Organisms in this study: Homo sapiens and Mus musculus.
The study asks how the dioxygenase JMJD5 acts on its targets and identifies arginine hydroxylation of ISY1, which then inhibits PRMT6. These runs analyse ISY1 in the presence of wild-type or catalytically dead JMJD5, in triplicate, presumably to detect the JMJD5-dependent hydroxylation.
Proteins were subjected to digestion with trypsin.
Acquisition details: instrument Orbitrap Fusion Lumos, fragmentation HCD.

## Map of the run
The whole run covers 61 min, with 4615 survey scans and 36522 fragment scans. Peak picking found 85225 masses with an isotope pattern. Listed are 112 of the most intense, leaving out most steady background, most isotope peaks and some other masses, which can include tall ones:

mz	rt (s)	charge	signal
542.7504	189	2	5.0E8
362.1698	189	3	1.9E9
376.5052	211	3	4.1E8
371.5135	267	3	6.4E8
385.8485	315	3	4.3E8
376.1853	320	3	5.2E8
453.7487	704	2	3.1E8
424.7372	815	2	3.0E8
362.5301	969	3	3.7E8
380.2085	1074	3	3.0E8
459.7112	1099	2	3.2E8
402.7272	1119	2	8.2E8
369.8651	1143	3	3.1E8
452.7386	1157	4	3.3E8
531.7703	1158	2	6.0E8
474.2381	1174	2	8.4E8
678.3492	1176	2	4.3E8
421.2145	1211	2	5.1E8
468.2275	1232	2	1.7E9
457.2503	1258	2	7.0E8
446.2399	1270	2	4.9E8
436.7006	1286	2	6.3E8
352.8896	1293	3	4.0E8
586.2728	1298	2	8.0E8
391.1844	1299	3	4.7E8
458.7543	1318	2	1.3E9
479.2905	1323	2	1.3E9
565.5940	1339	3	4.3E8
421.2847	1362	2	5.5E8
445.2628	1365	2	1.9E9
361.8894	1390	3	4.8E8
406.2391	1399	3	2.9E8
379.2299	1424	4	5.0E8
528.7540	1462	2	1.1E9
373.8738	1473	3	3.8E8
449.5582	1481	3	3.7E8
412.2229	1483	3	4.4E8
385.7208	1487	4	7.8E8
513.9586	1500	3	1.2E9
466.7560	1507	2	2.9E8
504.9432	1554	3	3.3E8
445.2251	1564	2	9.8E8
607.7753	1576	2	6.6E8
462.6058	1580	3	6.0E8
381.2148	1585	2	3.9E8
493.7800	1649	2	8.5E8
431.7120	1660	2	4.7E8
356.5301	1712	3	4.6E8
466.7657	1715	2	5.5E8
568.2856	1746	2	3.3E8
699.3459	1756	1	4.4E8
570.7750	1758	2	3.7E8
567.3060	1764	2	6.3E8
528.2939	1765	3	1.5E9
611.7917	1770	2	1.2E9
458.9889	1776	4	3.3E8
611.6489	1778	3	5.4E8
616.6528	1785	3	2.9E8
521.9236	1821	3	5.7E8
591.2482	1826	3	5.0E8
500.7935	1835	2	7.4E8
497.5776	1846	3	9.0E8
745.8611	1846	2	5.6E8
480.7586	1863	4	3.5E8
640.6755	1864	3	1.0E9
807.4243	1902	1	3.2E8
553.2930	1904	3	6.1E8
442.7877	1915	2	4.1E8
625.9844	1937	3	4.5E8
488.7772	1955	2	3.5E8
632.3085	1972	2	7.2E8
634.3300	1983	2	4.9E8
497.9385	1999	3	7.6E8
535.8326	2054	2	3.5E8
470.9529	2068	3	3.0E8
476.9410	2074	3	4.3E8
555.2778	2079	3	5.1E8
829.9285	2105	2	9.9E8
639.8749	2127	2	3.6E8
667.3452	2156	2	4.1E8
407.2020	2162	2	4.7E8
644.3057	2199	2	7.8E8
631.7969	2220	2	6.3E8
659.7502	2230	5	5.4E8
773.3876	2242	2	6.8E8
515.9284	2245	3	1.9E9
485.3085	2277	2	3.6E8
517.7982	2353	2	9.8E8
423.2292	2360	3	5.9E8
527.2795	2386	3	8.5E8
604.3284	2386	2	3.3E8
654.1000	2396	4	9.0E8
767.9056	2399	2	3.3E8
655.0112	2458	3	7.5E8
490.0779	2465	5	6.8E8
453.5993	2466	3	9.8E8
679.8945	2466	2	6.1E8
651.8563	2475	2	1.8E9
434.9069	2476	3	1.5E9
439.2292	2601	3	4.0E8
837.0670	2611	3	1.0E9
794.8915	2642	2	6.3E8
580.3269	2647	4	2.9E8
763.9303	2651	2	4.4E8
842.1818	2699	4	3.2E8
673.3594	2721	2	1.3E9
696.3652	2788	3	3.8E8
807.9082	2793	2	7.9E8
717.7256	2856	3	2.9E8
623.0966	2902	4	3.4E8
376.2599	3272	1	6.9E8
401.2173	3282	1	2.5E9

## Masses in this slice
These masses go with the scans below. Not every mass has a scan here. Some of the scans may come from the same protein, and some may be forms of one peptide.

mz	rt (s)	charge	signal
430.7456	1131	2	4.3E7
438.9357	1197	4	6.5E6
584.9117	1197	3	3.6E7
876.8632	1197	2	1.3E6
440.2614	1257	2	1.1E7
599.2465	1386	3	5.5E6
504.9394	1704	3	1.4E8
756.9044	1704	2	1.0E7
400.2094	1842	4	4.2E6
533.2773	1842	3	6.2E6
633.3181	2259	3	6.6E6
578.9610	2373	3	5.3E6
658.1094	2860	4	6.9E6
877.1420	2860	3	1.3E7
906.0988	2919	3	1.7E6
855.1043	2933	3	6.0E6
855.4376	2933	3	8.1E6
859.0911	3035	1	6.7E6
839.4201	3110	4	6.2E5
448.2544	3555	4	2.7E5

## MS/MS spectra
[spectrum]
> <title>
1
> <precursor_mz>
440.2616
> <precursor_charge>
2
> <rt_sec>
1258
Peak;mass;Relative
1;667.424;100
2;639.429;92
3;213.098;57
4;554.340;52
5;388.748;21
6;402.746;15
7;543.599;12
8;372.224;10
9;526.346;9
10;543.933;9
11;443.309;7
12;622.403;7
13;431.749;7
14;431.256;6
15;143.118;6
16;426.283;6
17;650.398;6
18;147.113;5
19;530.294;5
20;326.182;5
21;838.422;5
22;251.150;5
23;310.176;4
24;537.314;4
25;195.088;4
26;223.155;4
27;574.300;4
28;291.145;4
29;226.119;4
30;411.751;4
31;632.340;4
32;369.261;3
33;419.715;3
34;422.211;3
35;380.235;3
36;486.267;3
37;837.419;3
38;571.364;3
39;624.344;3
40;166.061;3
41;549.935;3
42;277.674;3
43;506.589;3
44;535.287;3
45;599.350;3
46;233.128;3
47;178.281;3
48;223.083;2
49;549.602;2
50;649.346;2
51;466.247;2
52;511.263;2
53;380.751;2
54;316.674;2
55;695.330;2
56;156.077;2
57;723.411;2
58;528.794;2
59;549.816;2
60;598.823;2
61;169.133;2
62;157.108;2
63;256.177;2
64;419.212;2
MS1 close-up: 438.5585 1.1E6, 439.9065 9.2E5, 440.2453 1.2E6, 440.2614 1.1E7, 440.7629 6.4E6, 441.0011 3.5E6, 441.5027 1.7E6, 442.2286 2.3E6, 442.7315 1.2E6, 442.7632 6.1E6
Fragment assignments: 147.113 (y1), 537.314 (y4), 624.344 (y5), 723.411 (y6), 256.177 (b2), 326.182 (b3-NH3), 431.256 (parent-H2O^2), 431.749 (parent-NH3^2)
Possible identities:
1) RVSSFRK | uncertain, 60%
2) anything else | uncertain, 40%
From: Sorting nexin-32 (SNX32, Q86XE0), if the peptide is right

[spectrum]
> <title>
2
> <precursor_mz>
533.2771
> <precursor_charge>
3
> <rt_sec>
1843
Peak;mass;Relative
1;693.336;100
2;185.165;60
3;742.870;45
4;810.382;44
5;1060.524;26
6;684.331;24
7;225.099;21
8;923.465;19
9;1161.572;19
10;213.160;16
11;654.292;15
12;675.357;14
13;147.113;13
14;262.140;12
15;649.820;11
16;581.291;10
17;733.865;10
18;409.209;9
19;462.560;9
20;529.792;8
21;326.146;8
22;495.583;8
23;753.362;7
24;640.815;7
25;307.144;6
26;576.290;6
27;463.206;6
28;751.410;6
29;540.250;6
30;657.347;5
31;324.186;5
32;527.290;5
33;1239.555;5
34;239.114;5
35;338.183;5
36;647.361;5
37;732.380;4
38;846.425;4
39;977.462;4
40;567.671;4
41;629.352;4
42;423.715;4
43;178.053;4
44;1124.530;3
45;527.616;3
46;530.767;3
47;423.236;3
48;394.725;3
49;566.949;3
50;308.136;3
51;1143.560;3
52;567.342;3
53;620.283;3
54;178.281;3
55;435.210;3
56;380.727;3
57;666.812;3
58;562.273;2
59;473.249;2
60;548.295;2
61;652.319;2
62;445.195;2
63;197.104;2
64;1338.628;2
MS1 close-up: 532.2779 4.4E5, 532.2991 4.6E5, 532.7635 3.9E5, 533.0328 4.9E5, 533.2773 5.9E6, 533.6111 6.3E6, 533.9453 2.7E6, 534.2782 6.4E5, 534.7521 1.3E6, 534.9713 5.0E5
Fragment assignments: 147.113 (y1), 262.140 (y2), 409.209 (y3), 540.250 (y4), 654.292 (y5), 753.362 (y6), 810.382 (y7), 923.465 (y8), 1060.524 (y9), 530.767 (y9^2), 1161.572 (y10), 581.291 (y10^2), 649.820 (y11^2), 693.336 (y12^2), 462.560 (y12^3), 742.870 (y13^2), 495.583 (y13^3), 213.160 (b2), 675.357 (b6), 338.183 (b6^2), 394.725 (b7^2), 423.236 (b8^2), 529.792 (b10^2), 1143.560 (y10-H2O), 640.815 (y11-H2O^2), 684.331 (y12-H2O^2), 733.865 (y13-H2O^2), 657.347 (b6-H2O), 185.165 (a2), 647.361 (a6), 197.104 (SH-CO internal), 225.099 (SH internal), 239.114 (HT internal), 308.136 (SHT-H2O internal), 326.146 (SHT internal), 463.206 (SHTH internal)
Possible identities:
1) IVSHTHLGVNMFDK | secure, 99%
From: HAUS augmin-like complex subunit 6 (HAUS6, Q7Z4H7)

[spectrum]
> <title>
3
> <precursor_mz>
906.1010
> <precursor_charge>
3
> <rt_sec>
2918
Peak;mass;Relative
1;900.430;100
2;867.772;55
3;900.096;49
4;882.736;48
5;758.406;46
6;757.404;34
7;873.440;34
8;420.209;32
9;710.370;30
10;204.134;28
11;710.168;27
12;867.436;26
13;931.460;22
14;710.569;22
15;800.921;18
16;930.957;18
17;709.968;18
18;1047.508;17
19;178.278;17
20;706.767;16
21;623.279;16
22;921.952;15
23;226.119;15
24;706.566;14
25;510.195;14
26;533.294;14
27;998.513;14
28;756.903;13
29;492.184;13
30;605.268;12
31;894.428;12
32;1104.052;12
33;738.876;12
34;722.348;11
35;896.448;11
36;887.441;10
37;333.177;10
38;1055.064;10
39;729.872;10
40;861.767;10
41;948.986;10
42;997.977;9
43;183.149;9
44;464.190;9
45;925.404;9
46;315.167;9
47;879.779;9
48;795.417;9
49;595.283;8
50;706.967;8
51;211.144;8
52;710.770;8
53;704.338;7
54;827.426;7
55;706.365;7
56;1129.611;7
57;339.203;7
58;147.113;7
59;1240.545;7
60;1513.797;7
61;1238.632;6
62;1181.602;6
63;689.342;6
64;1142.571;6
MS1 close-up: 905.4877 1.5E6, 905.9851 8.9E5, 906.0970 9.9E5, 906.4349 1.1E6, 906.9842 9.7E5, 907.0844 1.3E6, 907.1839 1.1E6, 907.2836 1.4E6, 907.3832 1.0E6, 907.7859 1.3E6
Fragment assignments: 147.113 (y1), 204.134 (y2), 333.177 (y3), 420.209 (y4), 533.294 (y5), 758.406 (y7), 925.404 (y8), 1240.545 (y11), 997.977 (y18^2), 1047.508 (y19^2), 1104.052 (y20^2), 510.195 (b4), 623.279 (b5), 722.348 (b6), 689.342 (b12^2), 738.876 (b13^2), 795.417 (b14^2), 896.448 (b16^2), 315.167 (y3-H2O), 827.426 (y8-H3PO4), 1142.571 (y11-H3PO4), 948.986 (y18-H3PO4^2), 998.513 (y19-H3PO4^2), 1055.064 (y20-H3PO4^2), 492.184 (b4-H2O), 605.268 (b5-H2O), 704.338 (b6-H2O), 729.872 (b13-H2O^2), 887.441 (b16-H2O^2), 930.957 (b17-H3PO4^2), 595.283 (a5), 873.440 (parent-H3PO4^3), 900.096 (parent-H2O^3), 900.430 (parent-NH3^3), 226.119 (PQ internal), 339.203 (PQL internal), 931.460 (b17-H3PO4^2 13C)
Possible identities:
1) EQDHLVEEVARAVLSDS(ph)PQLSEGK | secure, 98%
From: HAUS augmin-like complex subunit 6 (HAUS6, Q7Z4H7)

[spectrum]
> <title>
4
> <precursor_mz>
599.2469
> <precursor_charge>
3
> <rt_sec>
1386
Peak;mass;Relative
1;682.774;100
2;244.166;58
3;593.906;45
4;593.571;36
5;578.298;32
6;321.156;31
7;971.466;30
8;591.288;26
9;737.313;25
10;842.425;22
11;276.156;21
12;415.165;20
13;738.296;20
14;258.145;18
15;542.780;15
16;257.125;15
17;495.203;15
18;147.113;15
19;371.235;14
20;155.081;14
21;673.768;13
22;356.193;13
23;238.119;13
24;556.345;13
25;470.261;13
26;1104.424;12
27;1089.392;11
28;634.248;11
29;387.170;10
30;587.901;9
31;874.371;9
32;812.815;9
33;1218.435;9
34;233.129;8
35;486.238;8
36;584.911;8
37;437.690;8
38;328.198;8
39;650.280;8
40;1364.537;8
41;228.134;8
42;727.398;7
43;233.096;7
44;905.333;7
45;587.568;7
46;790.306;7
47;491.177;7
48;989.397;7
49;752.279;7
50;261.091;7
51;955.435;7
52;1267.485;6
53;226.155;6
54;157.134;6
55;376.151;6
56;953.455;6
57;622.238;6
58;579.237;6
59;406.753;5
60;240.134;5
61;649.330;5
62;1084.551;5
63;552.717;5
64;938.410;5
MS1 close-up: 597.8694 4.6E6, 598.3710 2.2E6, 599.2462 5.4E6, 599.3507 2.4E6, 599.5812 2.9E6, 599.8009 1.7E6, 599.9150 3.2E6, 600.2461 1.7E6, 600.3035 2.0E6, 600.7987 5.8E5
Fragment assignments: 147.113 (y1), 276.156 (y2), 650.280 (y5), 737.313 (y6), 874.371 (y7), 437.690 (y7^2), 989.397 (y8), 495.203 (y8^2), 1104.424 (y9), 552.717 (y9^2), 1267.485 (y10), 634.248 (y10^2), 1364.537 (y11), 682.774 (y11^2), 812.815 (y13^2), 258.145 (y2-H2O), 673.768 (y11-H2O^2), 738.296 (y12-H2O^2), 415.165 (b3-NH3), 790.306 (b6-NH3), 905.333 (b7-NH3), 622.238 (b10-NH3^2), 752.279 (b12-NH3^2), 593.571 (parent-NH3^3), 233.096 (ME-CO internal), 261.091 (ME internal), 376.151 (PYD internal), 491.177 (PYDD internal), 593.906 (parent-NH3^3 13C)
Possible identities:
1) (carb)-KMEPYDDHSNMEEK | probable, 90%
From: HAUS augmin-like complex subunit 6 (HAUS6, Q7Z4H7)

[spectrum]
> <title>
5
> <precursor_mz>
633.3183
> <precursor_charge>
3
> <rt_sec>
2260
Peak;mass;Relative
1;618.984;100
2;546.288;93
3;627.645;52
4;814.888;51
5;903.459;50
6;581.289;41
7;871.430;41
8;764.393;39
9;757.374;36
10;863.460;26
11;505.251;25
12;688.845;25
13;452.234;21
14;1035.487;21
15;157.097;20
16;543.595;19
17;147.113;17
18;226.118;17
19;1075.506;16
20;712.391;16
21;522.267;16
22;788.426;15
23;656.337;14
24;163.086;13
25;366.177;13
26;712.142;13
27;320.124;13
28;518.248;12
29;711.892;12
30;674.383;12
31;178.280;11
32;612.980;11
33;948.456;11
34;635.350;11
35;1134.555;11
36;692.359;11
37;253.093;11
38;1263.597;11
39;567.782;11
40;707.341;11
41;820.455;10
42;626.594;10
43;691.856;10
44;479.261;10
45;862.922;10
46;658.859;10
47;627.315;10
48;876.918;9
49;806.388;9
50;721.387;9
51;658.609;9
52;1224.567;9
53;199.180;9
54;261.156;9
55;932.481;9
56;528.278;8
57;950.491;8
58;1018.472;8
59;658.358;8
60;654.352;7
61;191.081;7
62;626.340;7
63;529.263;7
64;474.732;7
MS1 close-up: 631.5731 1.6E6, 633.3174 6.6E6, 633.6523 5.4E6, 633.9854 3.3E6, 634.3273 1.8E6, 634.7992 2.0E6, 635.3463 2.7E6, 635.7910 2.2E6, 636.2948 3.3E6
Fragment assignments: 147.113 (y1), 261.156 (y2), 546.288 (y5), 674.383 (y6), 788.426 (y7), 948.456 (y8), 474.732 (y8^2), 1035.487 (y9), 518.248 (y9^2), 1134.555 (y10), 567.782 (y10^2), 1263.597 (y11), 688.845 (y12^2), 757.374 (y13^2), 505.251 (y13^3), 814.888 (y14^2), 543.595 (y14^3), 871.430 (y15^2), 581.289 (y15^3), 157.097 (b1), 522.267 (b4), 635.350 (b5), 764.393 (b6), 863.460 (b7), 950.491 (b8), 1224.567 (b10), 528.278 (y5-H2O), 529.263 (y5-NH3), 862.922 (y15-NH3^2), 932.481 (b8-H2O), 627.315 (parent-H2O^3), 627.645 (parent-NH3^3), 253.093 (DH internal), 366.177 (LDH internal), 479.261 (LDHL internal)
Possible identities:
1) (carb)-ILDHLEVSC(cam)NKPSTNK | probable, 85%
2) anything else | outside chance, 15%
From: HAUS augmin-like complex subunit 6 (HAUS6, Q7Z4H7)

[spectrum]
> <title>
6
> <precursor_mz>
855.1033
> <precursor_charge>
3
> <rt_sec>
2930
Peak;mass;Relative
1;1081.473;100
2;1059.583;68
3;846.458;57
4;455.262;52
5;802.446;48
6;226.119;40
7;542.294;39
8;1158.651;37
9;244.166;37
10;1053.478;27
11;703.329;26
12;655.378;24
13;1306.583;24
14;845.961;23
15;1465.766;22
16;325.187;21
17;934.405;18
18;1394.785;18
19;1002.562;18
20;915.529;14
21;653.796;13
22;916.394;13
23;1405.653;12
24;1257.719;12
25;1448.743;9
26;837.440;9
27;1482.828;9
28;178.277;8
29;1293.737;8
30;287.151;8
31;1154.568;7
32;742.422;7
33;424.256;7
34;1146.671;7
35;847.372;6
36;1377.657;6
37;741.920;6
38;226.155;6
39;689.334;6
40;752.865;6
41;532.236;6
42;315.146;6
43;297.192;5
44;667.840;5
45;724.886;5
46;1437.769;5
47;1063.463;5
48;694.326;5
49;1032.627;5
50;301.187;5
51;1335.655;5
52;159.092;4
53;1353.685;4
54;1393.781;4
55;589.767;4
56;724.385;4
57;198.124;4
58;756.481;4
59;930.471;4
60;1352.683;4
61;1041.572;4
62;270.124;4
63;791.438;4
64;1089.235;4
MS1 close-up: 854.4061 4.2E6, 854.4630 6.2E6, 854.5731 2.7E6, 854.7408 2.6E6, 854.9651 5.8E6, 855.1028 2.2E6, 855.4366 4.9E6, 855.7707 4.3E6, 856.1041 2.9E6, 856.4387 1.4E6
Fragment assignments: 244.166 (y2), 301.187 (y3), 455.262 (y5), 542.294 (y6), 655.378 (y7), 802.446 (y8), 915.529 (y9), 1002.562 (y10), 1059.583 (y11), 1158.651 (y12), 1257.719 (y13), 1482.828 (y15), 741.920 (y15^2), 847.372 (b8), 934.405 (b9), 1081.473 (b10), 589.767 (b11^2), 1306.583 (b12), 653.796 (b12^2), 1405.653 (b13), 752.865 (b14^2), 226.155 (y2-H2O), 1041.572 (y11-H2O), 916.394 (b9-H2O), 1063.463 (b10-H2O), 532.236 (b10-H2O^2), 694.326 (b13-H2O^2), 1053.478 (a10), 1377.657 (a13), 198.124 (PQ-CO internal), 226.119 (PQ internal), 325.187 (PQV internal), 424.256 (PQVV internal), 742.422 (y15^2 13C)
Possible identities:
1) RISGEC(cam)GSSFPQVVGSLFLSPGGPK | secure, 99%
From: HAUS augmin-like complex subunit 6 (HAUS6, Q7Z4H7)

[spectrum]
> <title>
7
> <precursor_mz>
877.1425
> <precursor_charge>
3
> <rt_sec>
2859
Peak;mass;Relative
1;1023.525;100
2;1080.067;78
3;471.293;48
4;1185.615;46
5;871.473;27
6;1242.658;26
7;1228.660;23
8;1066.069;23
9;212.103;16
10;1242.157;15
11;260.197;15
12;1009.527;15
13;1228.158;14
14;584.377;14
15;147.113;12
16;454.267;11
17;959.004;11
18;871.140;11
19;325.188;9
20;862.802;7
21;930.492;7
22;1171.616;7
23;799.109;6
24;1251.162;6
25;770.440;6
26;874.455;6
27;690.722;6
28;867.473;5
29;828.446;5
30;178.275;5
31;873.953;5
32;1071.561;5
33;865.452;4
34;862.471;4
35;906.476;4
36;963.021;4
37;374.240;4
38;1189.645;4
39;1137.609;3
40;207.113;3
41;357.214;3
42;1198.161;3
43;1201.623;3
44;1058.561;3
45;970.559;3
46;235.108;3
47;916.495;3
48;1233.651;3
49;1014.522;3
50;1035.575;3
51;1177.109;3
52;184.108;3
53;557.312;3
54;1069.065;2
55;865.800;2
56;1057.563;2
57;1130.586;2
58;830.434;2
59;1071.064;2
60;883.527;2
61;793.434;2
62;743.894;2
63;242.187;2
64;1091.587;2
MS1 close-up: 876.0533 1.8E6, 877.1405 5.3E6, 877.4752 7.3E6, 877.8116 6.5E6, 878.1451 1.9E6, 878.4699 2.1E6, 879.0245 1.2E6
Fragment assignments: 147.113 (y1), 260.197 (y2), 374.240 (y3), 471.293 (y4), 584.377 (y5), 357.214 (y6^2), 770.440 (y7), 883.527 (y8), 970.559 (y9), 1130.586 (y10), 1201.623 (y11), 1035.575 (y18^2), 1198.161 (y21^2), 799.109 (y21^3), 235.108 (b2), 557.312 (b9^2), 830.434 (b14^2), 873.953 (b15^2), 930.492 (b16^2), 959.004 (b17^2), 1023.525 (b18^2), 1080.067 (b19^2), 1185.615 (b21^2), 1242.157 (b22^2), 242.187 (y2-H2O), 454.267 (y4-NH3), 828.446 (y15-NH3^2), 1091.587 (y19-NH3^2), 1189.645 (y21-NH3^2), 1014.522 (b18-H2O^2), 1071.064 (b19-H2O^2), 1071.561 (b19-NH3^2), 1177.109 (b21-NH3^2), 1233.651 (b22-NH3^2), 207.113 (a2), 871.140 (parent-H2O^3), 871.473 (parent-NH3^3), 184.108 (PN-CO internal), 212.103 (PN internal), 325.188 (LPN internal), 874.455 (b15^2 13C), 1242.658 (b22^2 13C)
Possible identities:
1) FSPVEQRLRTTIAC(cam)SLGELPNLK | secure, 99%
From: HAUS augmin-like complex subunit 6 (HAUS6, Q7Z4H7)

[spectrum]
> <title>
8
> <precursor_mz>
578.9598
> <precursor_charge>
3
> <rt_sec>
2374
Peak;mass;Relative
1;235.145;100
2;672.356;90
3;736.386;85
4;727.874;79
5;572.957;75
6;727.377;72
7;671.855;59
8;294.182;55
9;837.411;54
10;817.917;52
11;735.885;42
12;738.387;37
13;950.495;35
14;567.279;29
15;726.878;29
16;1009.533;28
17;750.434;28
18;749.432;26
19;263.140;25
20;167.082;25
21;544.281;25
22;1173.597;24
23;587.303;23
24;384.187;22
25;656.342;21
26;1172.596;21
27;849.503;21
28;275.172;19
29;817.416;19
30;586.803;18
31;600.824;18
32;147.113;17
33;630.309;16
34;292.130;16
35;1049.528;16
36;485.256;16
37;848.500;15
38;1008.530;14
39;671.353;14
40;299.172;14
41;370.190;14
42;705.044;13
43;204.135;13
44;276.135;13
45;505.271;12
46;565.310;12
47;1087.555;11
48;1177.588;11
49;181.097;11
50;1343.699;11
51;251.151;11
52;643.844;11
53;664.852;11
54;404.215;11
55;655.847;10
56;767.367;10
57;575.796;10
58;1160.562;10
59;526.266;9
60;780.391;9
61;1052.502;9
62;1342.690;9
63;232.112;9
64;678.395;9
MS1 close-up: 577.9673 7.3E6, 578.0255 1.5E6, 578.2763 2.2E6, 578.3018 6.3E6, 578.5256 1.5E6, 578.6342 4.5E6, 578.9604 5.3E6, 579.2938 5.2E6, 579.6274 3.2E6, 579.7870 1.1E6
Fragment assignments: 147.113 (y1), 204.135 (y2), 275.172 (y3), 404.215 (y4), 567.279 (y5), 780.391 (y7), 837.411 (y8), 950.495 (y9), 1087.555 (y10), 544.281 (y10^2), 600.824 (y11^2), 664.852 (y12^2), 738.387 (y13^2), 655.847 (y12-H2O^2), 656.342 (y12-NH3^2), 630.309 (b5-H2O), 767.367 (b6-H2O), 384.187 (b6-H2O^2), 1052.502 (b9-NH3), 526.266 (b9-H2O^2), 575.796 (b10-H2O^2), 232.112 (a2), 572.957 (parent-H2O^3)
Possible identities:
1) QMFQLHIGNVYEAGK | secure, 99%
From: HAUS augmin-like complex subunit 6 (HAUS6, Q7Z4H7)
Another precursor seems to contribute: VYQGLYC(cam)VAIRDFK, charge 3, m/z 577.97; its peaks: 263.140 (b2), 294.182 (y2), 565.310 (y4), 678.395 (y5), 749.432 (y6), 848.500 (y7), 1008.530 (y8)

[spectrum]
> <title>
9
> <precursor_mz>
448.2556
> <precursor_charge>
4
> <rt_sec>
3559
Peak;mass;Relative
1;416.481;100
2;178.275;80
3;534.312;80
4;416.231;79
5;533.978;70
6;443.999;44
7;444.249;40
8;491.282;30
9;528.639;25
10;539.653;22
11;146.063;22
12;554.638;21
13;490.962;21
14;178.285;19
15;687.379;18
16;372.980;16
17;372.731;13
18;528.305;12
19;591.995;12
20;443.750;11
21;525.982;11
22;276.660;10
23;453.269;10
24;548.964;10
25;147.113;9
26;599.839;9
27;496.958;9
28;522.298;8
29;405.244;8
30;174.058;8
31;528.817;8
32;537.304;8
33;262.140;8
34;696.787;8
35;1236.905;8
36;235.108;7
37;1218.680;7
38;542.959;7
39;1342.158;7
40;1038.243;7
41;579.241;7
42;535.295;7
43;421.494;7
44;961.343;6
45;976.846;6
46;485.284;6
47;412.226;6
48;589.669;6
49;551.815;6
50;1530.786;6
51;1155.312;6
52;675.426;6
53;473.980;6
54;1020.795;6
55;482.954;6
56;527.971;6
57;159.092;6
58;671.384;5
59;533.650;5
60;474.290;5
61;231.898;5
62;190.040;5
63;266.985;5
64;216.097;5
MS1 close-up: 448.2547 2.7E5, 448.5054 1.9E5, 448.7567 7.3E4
Fragment assignments: no assignments
Possible identities: none found

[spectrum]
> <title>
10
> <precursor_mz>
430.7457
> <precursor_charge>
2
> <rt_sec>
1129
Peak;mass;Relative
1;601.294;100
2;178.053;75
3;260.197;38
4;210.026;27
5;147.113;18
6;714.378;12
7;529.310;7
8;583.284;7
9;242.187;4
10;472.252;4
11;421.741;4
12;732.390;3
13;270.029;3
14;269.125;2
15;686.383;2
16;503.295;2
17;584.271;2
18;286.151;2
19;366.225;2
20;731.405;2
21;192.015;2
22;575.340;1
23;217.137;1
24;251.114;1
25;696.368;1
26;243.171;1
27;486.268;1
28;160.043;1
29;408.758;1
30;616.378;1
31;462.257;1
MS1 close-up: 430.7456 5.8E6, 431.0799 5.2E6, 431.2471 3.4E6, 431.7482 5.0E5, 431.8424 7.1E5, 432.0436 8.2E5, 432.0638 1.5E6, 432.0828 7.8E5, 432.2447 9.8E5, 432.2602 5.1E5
Fragment assignments: 147.113 (y1), 260.197 (y2), 462.257 (y4), 575.340 (y5), 366.225 (y6^2), 286.151 (b2), 486.268 (b4), 601.294 (b5), 714.378 (b6), 242.187 (y2-H2O), 243.171 (y2-NH3), 269.125 (b2-NH3), 583.284 (b5-H2O), 584.271 (b5-NH3), 696.368 (b6-H2O), 686.383 (a6), 421.741 (parent-H2O^2), 472.252 (RLSD internal)
Possible identities:
1) ERLSDLK | secure, 99%
From: HAUS augmin-like complex subunit 6 (HAUS6, Q7Z4H7)

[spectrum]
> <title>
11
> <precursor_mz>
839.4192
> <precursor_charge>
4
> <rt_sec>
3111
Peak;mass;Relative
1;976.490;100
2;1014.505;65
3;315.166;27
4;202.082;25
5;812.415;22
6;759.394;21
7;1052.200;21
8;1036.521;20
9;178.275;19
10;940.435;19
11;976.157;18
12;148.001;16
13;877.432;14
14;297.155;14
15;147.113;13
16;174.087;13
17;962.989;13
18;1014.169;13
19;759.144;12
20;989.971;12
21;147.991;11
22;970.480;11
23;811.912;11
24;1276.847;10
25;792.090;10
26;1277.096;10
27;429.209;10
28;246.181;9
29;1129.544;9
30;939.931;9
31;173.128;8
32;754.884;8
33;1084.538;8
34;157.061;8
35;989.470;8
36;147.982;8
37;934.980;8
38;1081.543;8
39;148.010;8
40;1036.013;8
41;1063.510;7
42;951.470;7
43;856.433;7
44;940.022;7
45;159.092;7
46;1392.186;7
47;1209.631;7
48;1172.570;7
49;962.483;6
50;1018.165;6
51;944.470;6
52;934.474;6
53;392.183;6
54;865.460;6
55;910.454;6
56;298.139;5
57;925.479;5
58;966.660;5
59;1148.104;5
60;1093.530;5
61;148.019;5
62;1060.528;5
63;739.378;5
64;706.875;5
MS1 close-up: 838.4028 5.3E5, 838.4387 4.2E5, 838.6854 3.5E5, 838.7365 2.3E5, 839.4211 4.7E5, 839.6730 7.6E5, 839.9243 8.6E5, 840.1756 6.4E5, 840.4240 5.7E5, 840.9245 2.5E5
Fragment assignments: 147.113 (y1), 246.181 (y2), 173.128 (y3^2), 739.378 (y6), 925.479 (y8), 811.912 (y14^2), 877.432 (y15^2), 962.483 (y17^2), 1036.013 (y18^2), 1093.530 (y19^2), 976.157 (y25^3), 1014.169 (y26^3), 202.082 (b2), 315.166 (b3), 429.209 (b4), 297.155 (b3-H2O), 298.139 (b3-NH3), 951.470 (b8-H2O), 174.087 (a2), 159.092 (imm. W), 962.989 (y17^2 13C)
Possible identities:
1) NSLNPTWRSLDFGIMPDRLDTSVSC(cam)FVVK | probable, 90%
From: UV radiation resistance-associated gene protein (UVRAG, Q9P2Y5)

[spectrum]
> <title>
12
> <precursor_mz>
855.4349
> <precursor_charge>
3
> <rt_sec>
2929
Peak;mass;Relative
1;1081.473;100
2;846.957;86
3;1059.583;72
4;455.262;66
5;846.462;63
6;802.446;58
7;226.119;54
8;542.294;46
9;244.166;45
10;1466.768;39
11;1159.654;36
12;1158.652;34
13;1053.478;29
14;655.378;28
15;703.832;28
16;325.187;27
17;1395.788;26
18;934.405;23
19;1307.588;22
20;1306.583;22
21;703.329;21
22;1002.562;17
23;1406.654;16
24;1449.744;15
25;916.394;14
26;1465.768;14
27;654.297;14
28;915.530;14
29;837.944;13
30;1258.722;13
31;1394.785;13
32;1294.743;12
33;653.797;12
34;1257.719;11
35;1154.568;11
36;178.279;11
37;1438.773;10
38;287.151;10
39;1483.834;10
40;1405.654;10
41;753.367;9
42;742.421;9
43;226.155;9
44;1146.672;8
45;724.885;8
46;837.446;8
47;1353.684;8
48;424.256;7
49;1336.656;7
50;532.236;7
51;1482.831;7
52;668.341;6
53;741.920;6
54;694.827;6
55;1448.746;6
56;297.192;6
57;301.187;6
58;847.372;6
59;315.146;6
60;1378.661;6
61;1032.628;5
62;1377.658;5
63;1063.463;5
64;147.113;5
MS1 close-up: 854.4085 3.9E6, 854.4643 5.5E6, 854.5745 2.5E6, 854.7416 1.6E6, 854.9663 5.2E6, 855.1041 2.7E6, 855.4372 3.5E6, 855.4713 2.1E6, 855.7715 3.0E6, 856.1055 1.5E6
Fragment assignments: 147.113 (y1), 244.166 (y2), 301.187 (y3), 455.262 (y5), 542.294 (y6), 655.378 (y7), 802.446 (y8), 915.530 (y9), 1002.562 (y10), 1059.583 (y11), 1158.652 (y12), 1257.719 (y13), 1482.831 (y15), 741.920 (y15^2), 847.372 (b8), 934.405 (b9), 1081.473 (b10), 1306.583 (b12), 653.797 (b12^2), 1405.654 (b13), 226.155 (y2-H2O), 916.394 (b9-H2O), 1063.463 (b10-H2O), 532.236 (b10-H2O^2), 1053.478 (a10), 1377.658 (a13), 226.119 (PQ internal), 325.187 (PQV internal), 424.256 (PQVV internal), 654.297 (b12^2 13C), 742.421 (y15^2 13C), 1159.654 (y12 13C), 1258.722 (y13 13C), 1307.588 (b12 13C), 1378.661 (a13 13C), 1406.654 (b13 13C), 1483.834 (y15 13C)
Possible identities:
1) RISGEC(cam)GSSFPQVVGSLFLSPGGPK at M+1 | probable, 90%
From: HAUS augmin-like complex subunit 6 (HAUS6, Q7Z4H7)

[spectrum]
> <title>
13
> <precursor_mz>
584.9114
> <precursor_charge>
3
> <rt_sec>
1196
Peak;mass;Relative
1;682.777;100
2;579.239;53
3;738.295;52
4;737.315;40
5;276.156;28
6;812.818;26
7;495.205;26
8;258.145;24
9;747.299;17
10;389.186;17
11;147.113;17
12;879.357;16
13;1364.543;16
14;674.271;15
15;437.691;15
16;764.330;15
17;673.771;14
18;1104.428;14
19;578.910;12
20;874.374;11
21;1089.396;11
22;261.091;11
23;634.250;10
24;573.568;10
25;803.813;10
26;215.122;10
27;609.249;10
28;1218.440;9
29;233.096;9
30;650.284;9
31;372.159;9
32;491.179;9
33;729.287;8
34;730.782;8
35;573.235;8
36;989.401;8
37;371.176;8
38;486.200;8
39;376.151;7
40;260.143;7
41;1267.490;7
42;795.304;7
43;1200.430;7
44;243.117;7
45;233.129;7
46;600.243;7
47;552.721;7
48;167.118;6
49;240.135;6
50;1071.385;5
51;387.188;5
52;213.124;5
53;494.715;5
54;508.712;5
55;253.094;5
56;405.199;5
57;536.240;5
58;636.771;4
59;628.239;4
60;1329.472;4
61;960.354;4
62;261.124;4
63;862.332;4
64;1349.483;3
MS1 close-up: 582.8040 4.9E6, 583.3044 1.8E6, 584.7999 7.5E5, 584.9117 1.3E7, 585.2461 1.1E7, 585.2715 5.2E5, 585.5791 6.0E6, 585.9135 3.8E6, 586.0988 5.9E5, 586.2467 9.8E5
Compared with scan 4, the neutral mass is about 43.01 Da lighter. Shared peaks include that scan's y8^2, y9, y9^2, y10, y10^2, y11, y11^2 and y13^2.
Fragment assignments: 147.113 (y1), 276.156 (y2), 405.199 (y3), 536.240 (y4), 650.284 (y5), 737.315 (y6), 874.374 (y7), 437.691 (y7^2), 989.401 (y8), 495.205 (y8^2), 1104.428 (y9), 552.721 (y9^2), 1267.490 (y10), 634.250 (y10^2), 1364.543 (y11), 682.777 (y11^2), 747.299 (y12^2), 812.818 (y13^2), 260.143 (b2), 389.186 (b3), 764.330 (b6), 879.357 (b7), 508.712 (b8^2), 609.249 (b10^2), 803.813 (b13^2), 258.145 (y2-H2O), 387.188 (y3-H2O), 486.200 (y8-H2O^2), 673.771 (y11-H2O^2), 738.295 (y12-H2O^2), 243.117 (b2-NH3), 371.176 (b3-H2O), 372.159 (b3-NH3), 862.332 (b7-NH3), 600.243 (b10-H2O^2), 730.782 (b12-NH3^2), 795.304 (b13-NH3^2), 578.910 (parent-H2O^3), 579.239 (parent-NH3^3), 233.096 (ME-CO internal), 233.129 (PY-CO internal), 253.094 (DH internal), 261.091 (ME internal), 261.124 (PY internal), 376.151 (PYD internal), 491.179 (PYDD internal), 628.239 (PYDDH internal), 674.271 (y11-H2O^2 13C)
Possible identities:
1) KMEPYDDHSNMEEK | secure, 99%
From: HAUS augmin-like complex subunit 6 (HAUS6, Q7Z4H7)

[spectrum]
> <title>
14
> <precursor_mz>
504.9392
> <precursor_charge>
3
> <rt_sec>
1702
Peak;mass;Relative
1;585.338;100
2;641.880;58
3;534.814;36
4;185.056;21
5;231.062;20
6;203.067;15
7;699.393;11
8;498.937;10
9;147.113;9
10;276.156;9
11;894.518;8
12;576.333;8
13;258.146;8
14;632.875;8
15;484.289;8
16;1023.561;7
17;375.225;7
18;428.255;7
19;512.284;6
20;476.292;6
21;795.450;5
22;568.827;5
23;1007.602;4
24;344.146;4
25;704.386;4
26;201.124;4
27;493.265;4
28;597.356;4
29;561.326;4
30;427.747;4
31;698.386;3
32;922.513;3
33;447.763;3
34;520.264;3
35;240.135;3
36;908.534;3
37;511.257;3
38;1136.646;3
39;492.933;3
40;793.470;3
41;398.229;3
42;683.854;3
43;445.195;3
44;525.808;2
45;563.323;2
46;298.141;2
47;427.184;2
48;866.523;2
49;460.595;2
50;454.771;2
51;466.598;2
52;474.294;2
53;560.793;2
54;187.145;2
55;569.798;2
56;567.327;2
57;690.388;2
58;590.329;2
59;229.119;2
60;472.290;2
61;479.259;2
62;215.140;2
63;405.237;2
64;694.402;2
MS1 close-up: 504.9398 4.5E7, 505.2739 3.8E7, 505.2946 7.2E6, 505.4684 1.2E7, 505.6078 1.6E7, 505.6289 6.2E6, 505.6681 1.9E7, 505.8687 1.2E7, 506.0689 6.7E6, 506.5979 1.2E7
Fragment assignments: 147.113 (y1), 276.156 (y2), 375.225 (y3), 474.294 (y4), 561.326 (y5), 698.386 (y6), 427.747 (y7^2), 484.289 (y8^2), 534.814 (y9^2), 585.338 (y10^2), 641.880 (y11^2), 428.255 (y11^3), 699.393 (y12^2), 466.598 (y12^3), 231.062 (b2), 344.146 (b3), 445.195 (b4), 520.264 (b9^2), 569.798 (b10^2), 683.854 (b12^2), 258.146 (y2-H2O), 525.808 (y9-H2O^2), 576.333 (y10-H2O^2), 632.875 (y11-H2O^2), 690.388 (y12-H2O^2), 427.184 (b4-H2O), 511.257 (b9-H2O^2), 560.793 (b10-H2O^2), 203.067 (a2), 498.937 (parent-H2O^3), 187.145 (LT-CO internal), 201.124 (DL-CO internal), 215.140 (LT internal), 229.119 (DL internal), 472.290 (TTIR internal)
Possible identities:
1) DDLTTIRHSVVEK | secure, 99%
From: HAUS augmin-like complex subunit 6 (HAUS6, Q7Z4H7)

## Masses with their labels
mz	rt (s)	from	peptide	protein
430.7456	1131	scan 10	ERLSDLK	HAUS6
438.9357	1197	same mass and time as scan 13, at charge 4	KMEPYDDHSNMEEK	HAUS6
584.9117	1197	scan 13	KMEPYDDHSNMEEK	HAUS6
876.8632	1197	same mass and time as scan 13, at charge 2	KMEPYDDHSNMEEK	HAUS6
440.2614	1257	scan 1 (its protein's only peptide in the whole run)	RVSSFRK (uncertain)	SNX32, if the peptide is right (rests on one peptide)
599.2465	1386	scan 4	(carb)-KMEPYDDHSNMEEK	HAUS6
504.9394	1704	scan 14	DDLTTIRHSVVEK	HAUS6
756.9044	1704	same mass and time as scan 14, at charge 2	DDLTTIRHSVVEK	HAUS6
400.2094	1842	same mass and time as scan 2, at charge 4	IVSHTHLGVNMFDK	HAUS6
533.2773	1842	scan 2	IVSHTHLGVNMFDK	HAUS6
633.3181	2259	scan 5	(carb)-ILDHLEVSC(cam)NKPSTNK	HAUS6
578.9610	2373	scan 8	QMFQLHIGNVYEAGK	HAUS6
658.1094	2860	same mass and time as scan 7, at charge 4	FSPVEQRLRTTIAC(cam)SLGELPNLK	HAUS6
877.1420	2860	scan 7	FSPVEQRLRTTIAC(cam)SLGELPNLK	HAUS6
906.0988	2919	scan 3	EQDHLVEEVARAVLSDS(ph)PQLSEGK	HAUS6
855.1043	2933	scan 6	RISGEC(cam)GSSFPQVVGSLFLSPGGPK	HAUS6
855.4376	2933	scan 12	RISGEC(cam)GSSFPQVVGSLFLSPGGPK at M+1	HAUS6
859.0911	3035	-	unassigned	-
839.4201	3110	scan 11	NSLNPTWRSLDFGIMPDRLDTSVSC(cam)FVVK	UVRAG
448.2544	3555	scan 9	unassigned	-

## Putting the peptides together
- Scans 2, 3, 4, 5, 6, 7, 8, 10, 12, 13 and 14: 9 peptides of HAUS augmin-like complex subunit 6 (HAUS6, Q7Z4H7). These scans cover residues 35-48, 99-123, 217-230, 287-301, 346-352, 360-372, 536-559, 735-750 and 913-935 of its 955 residues.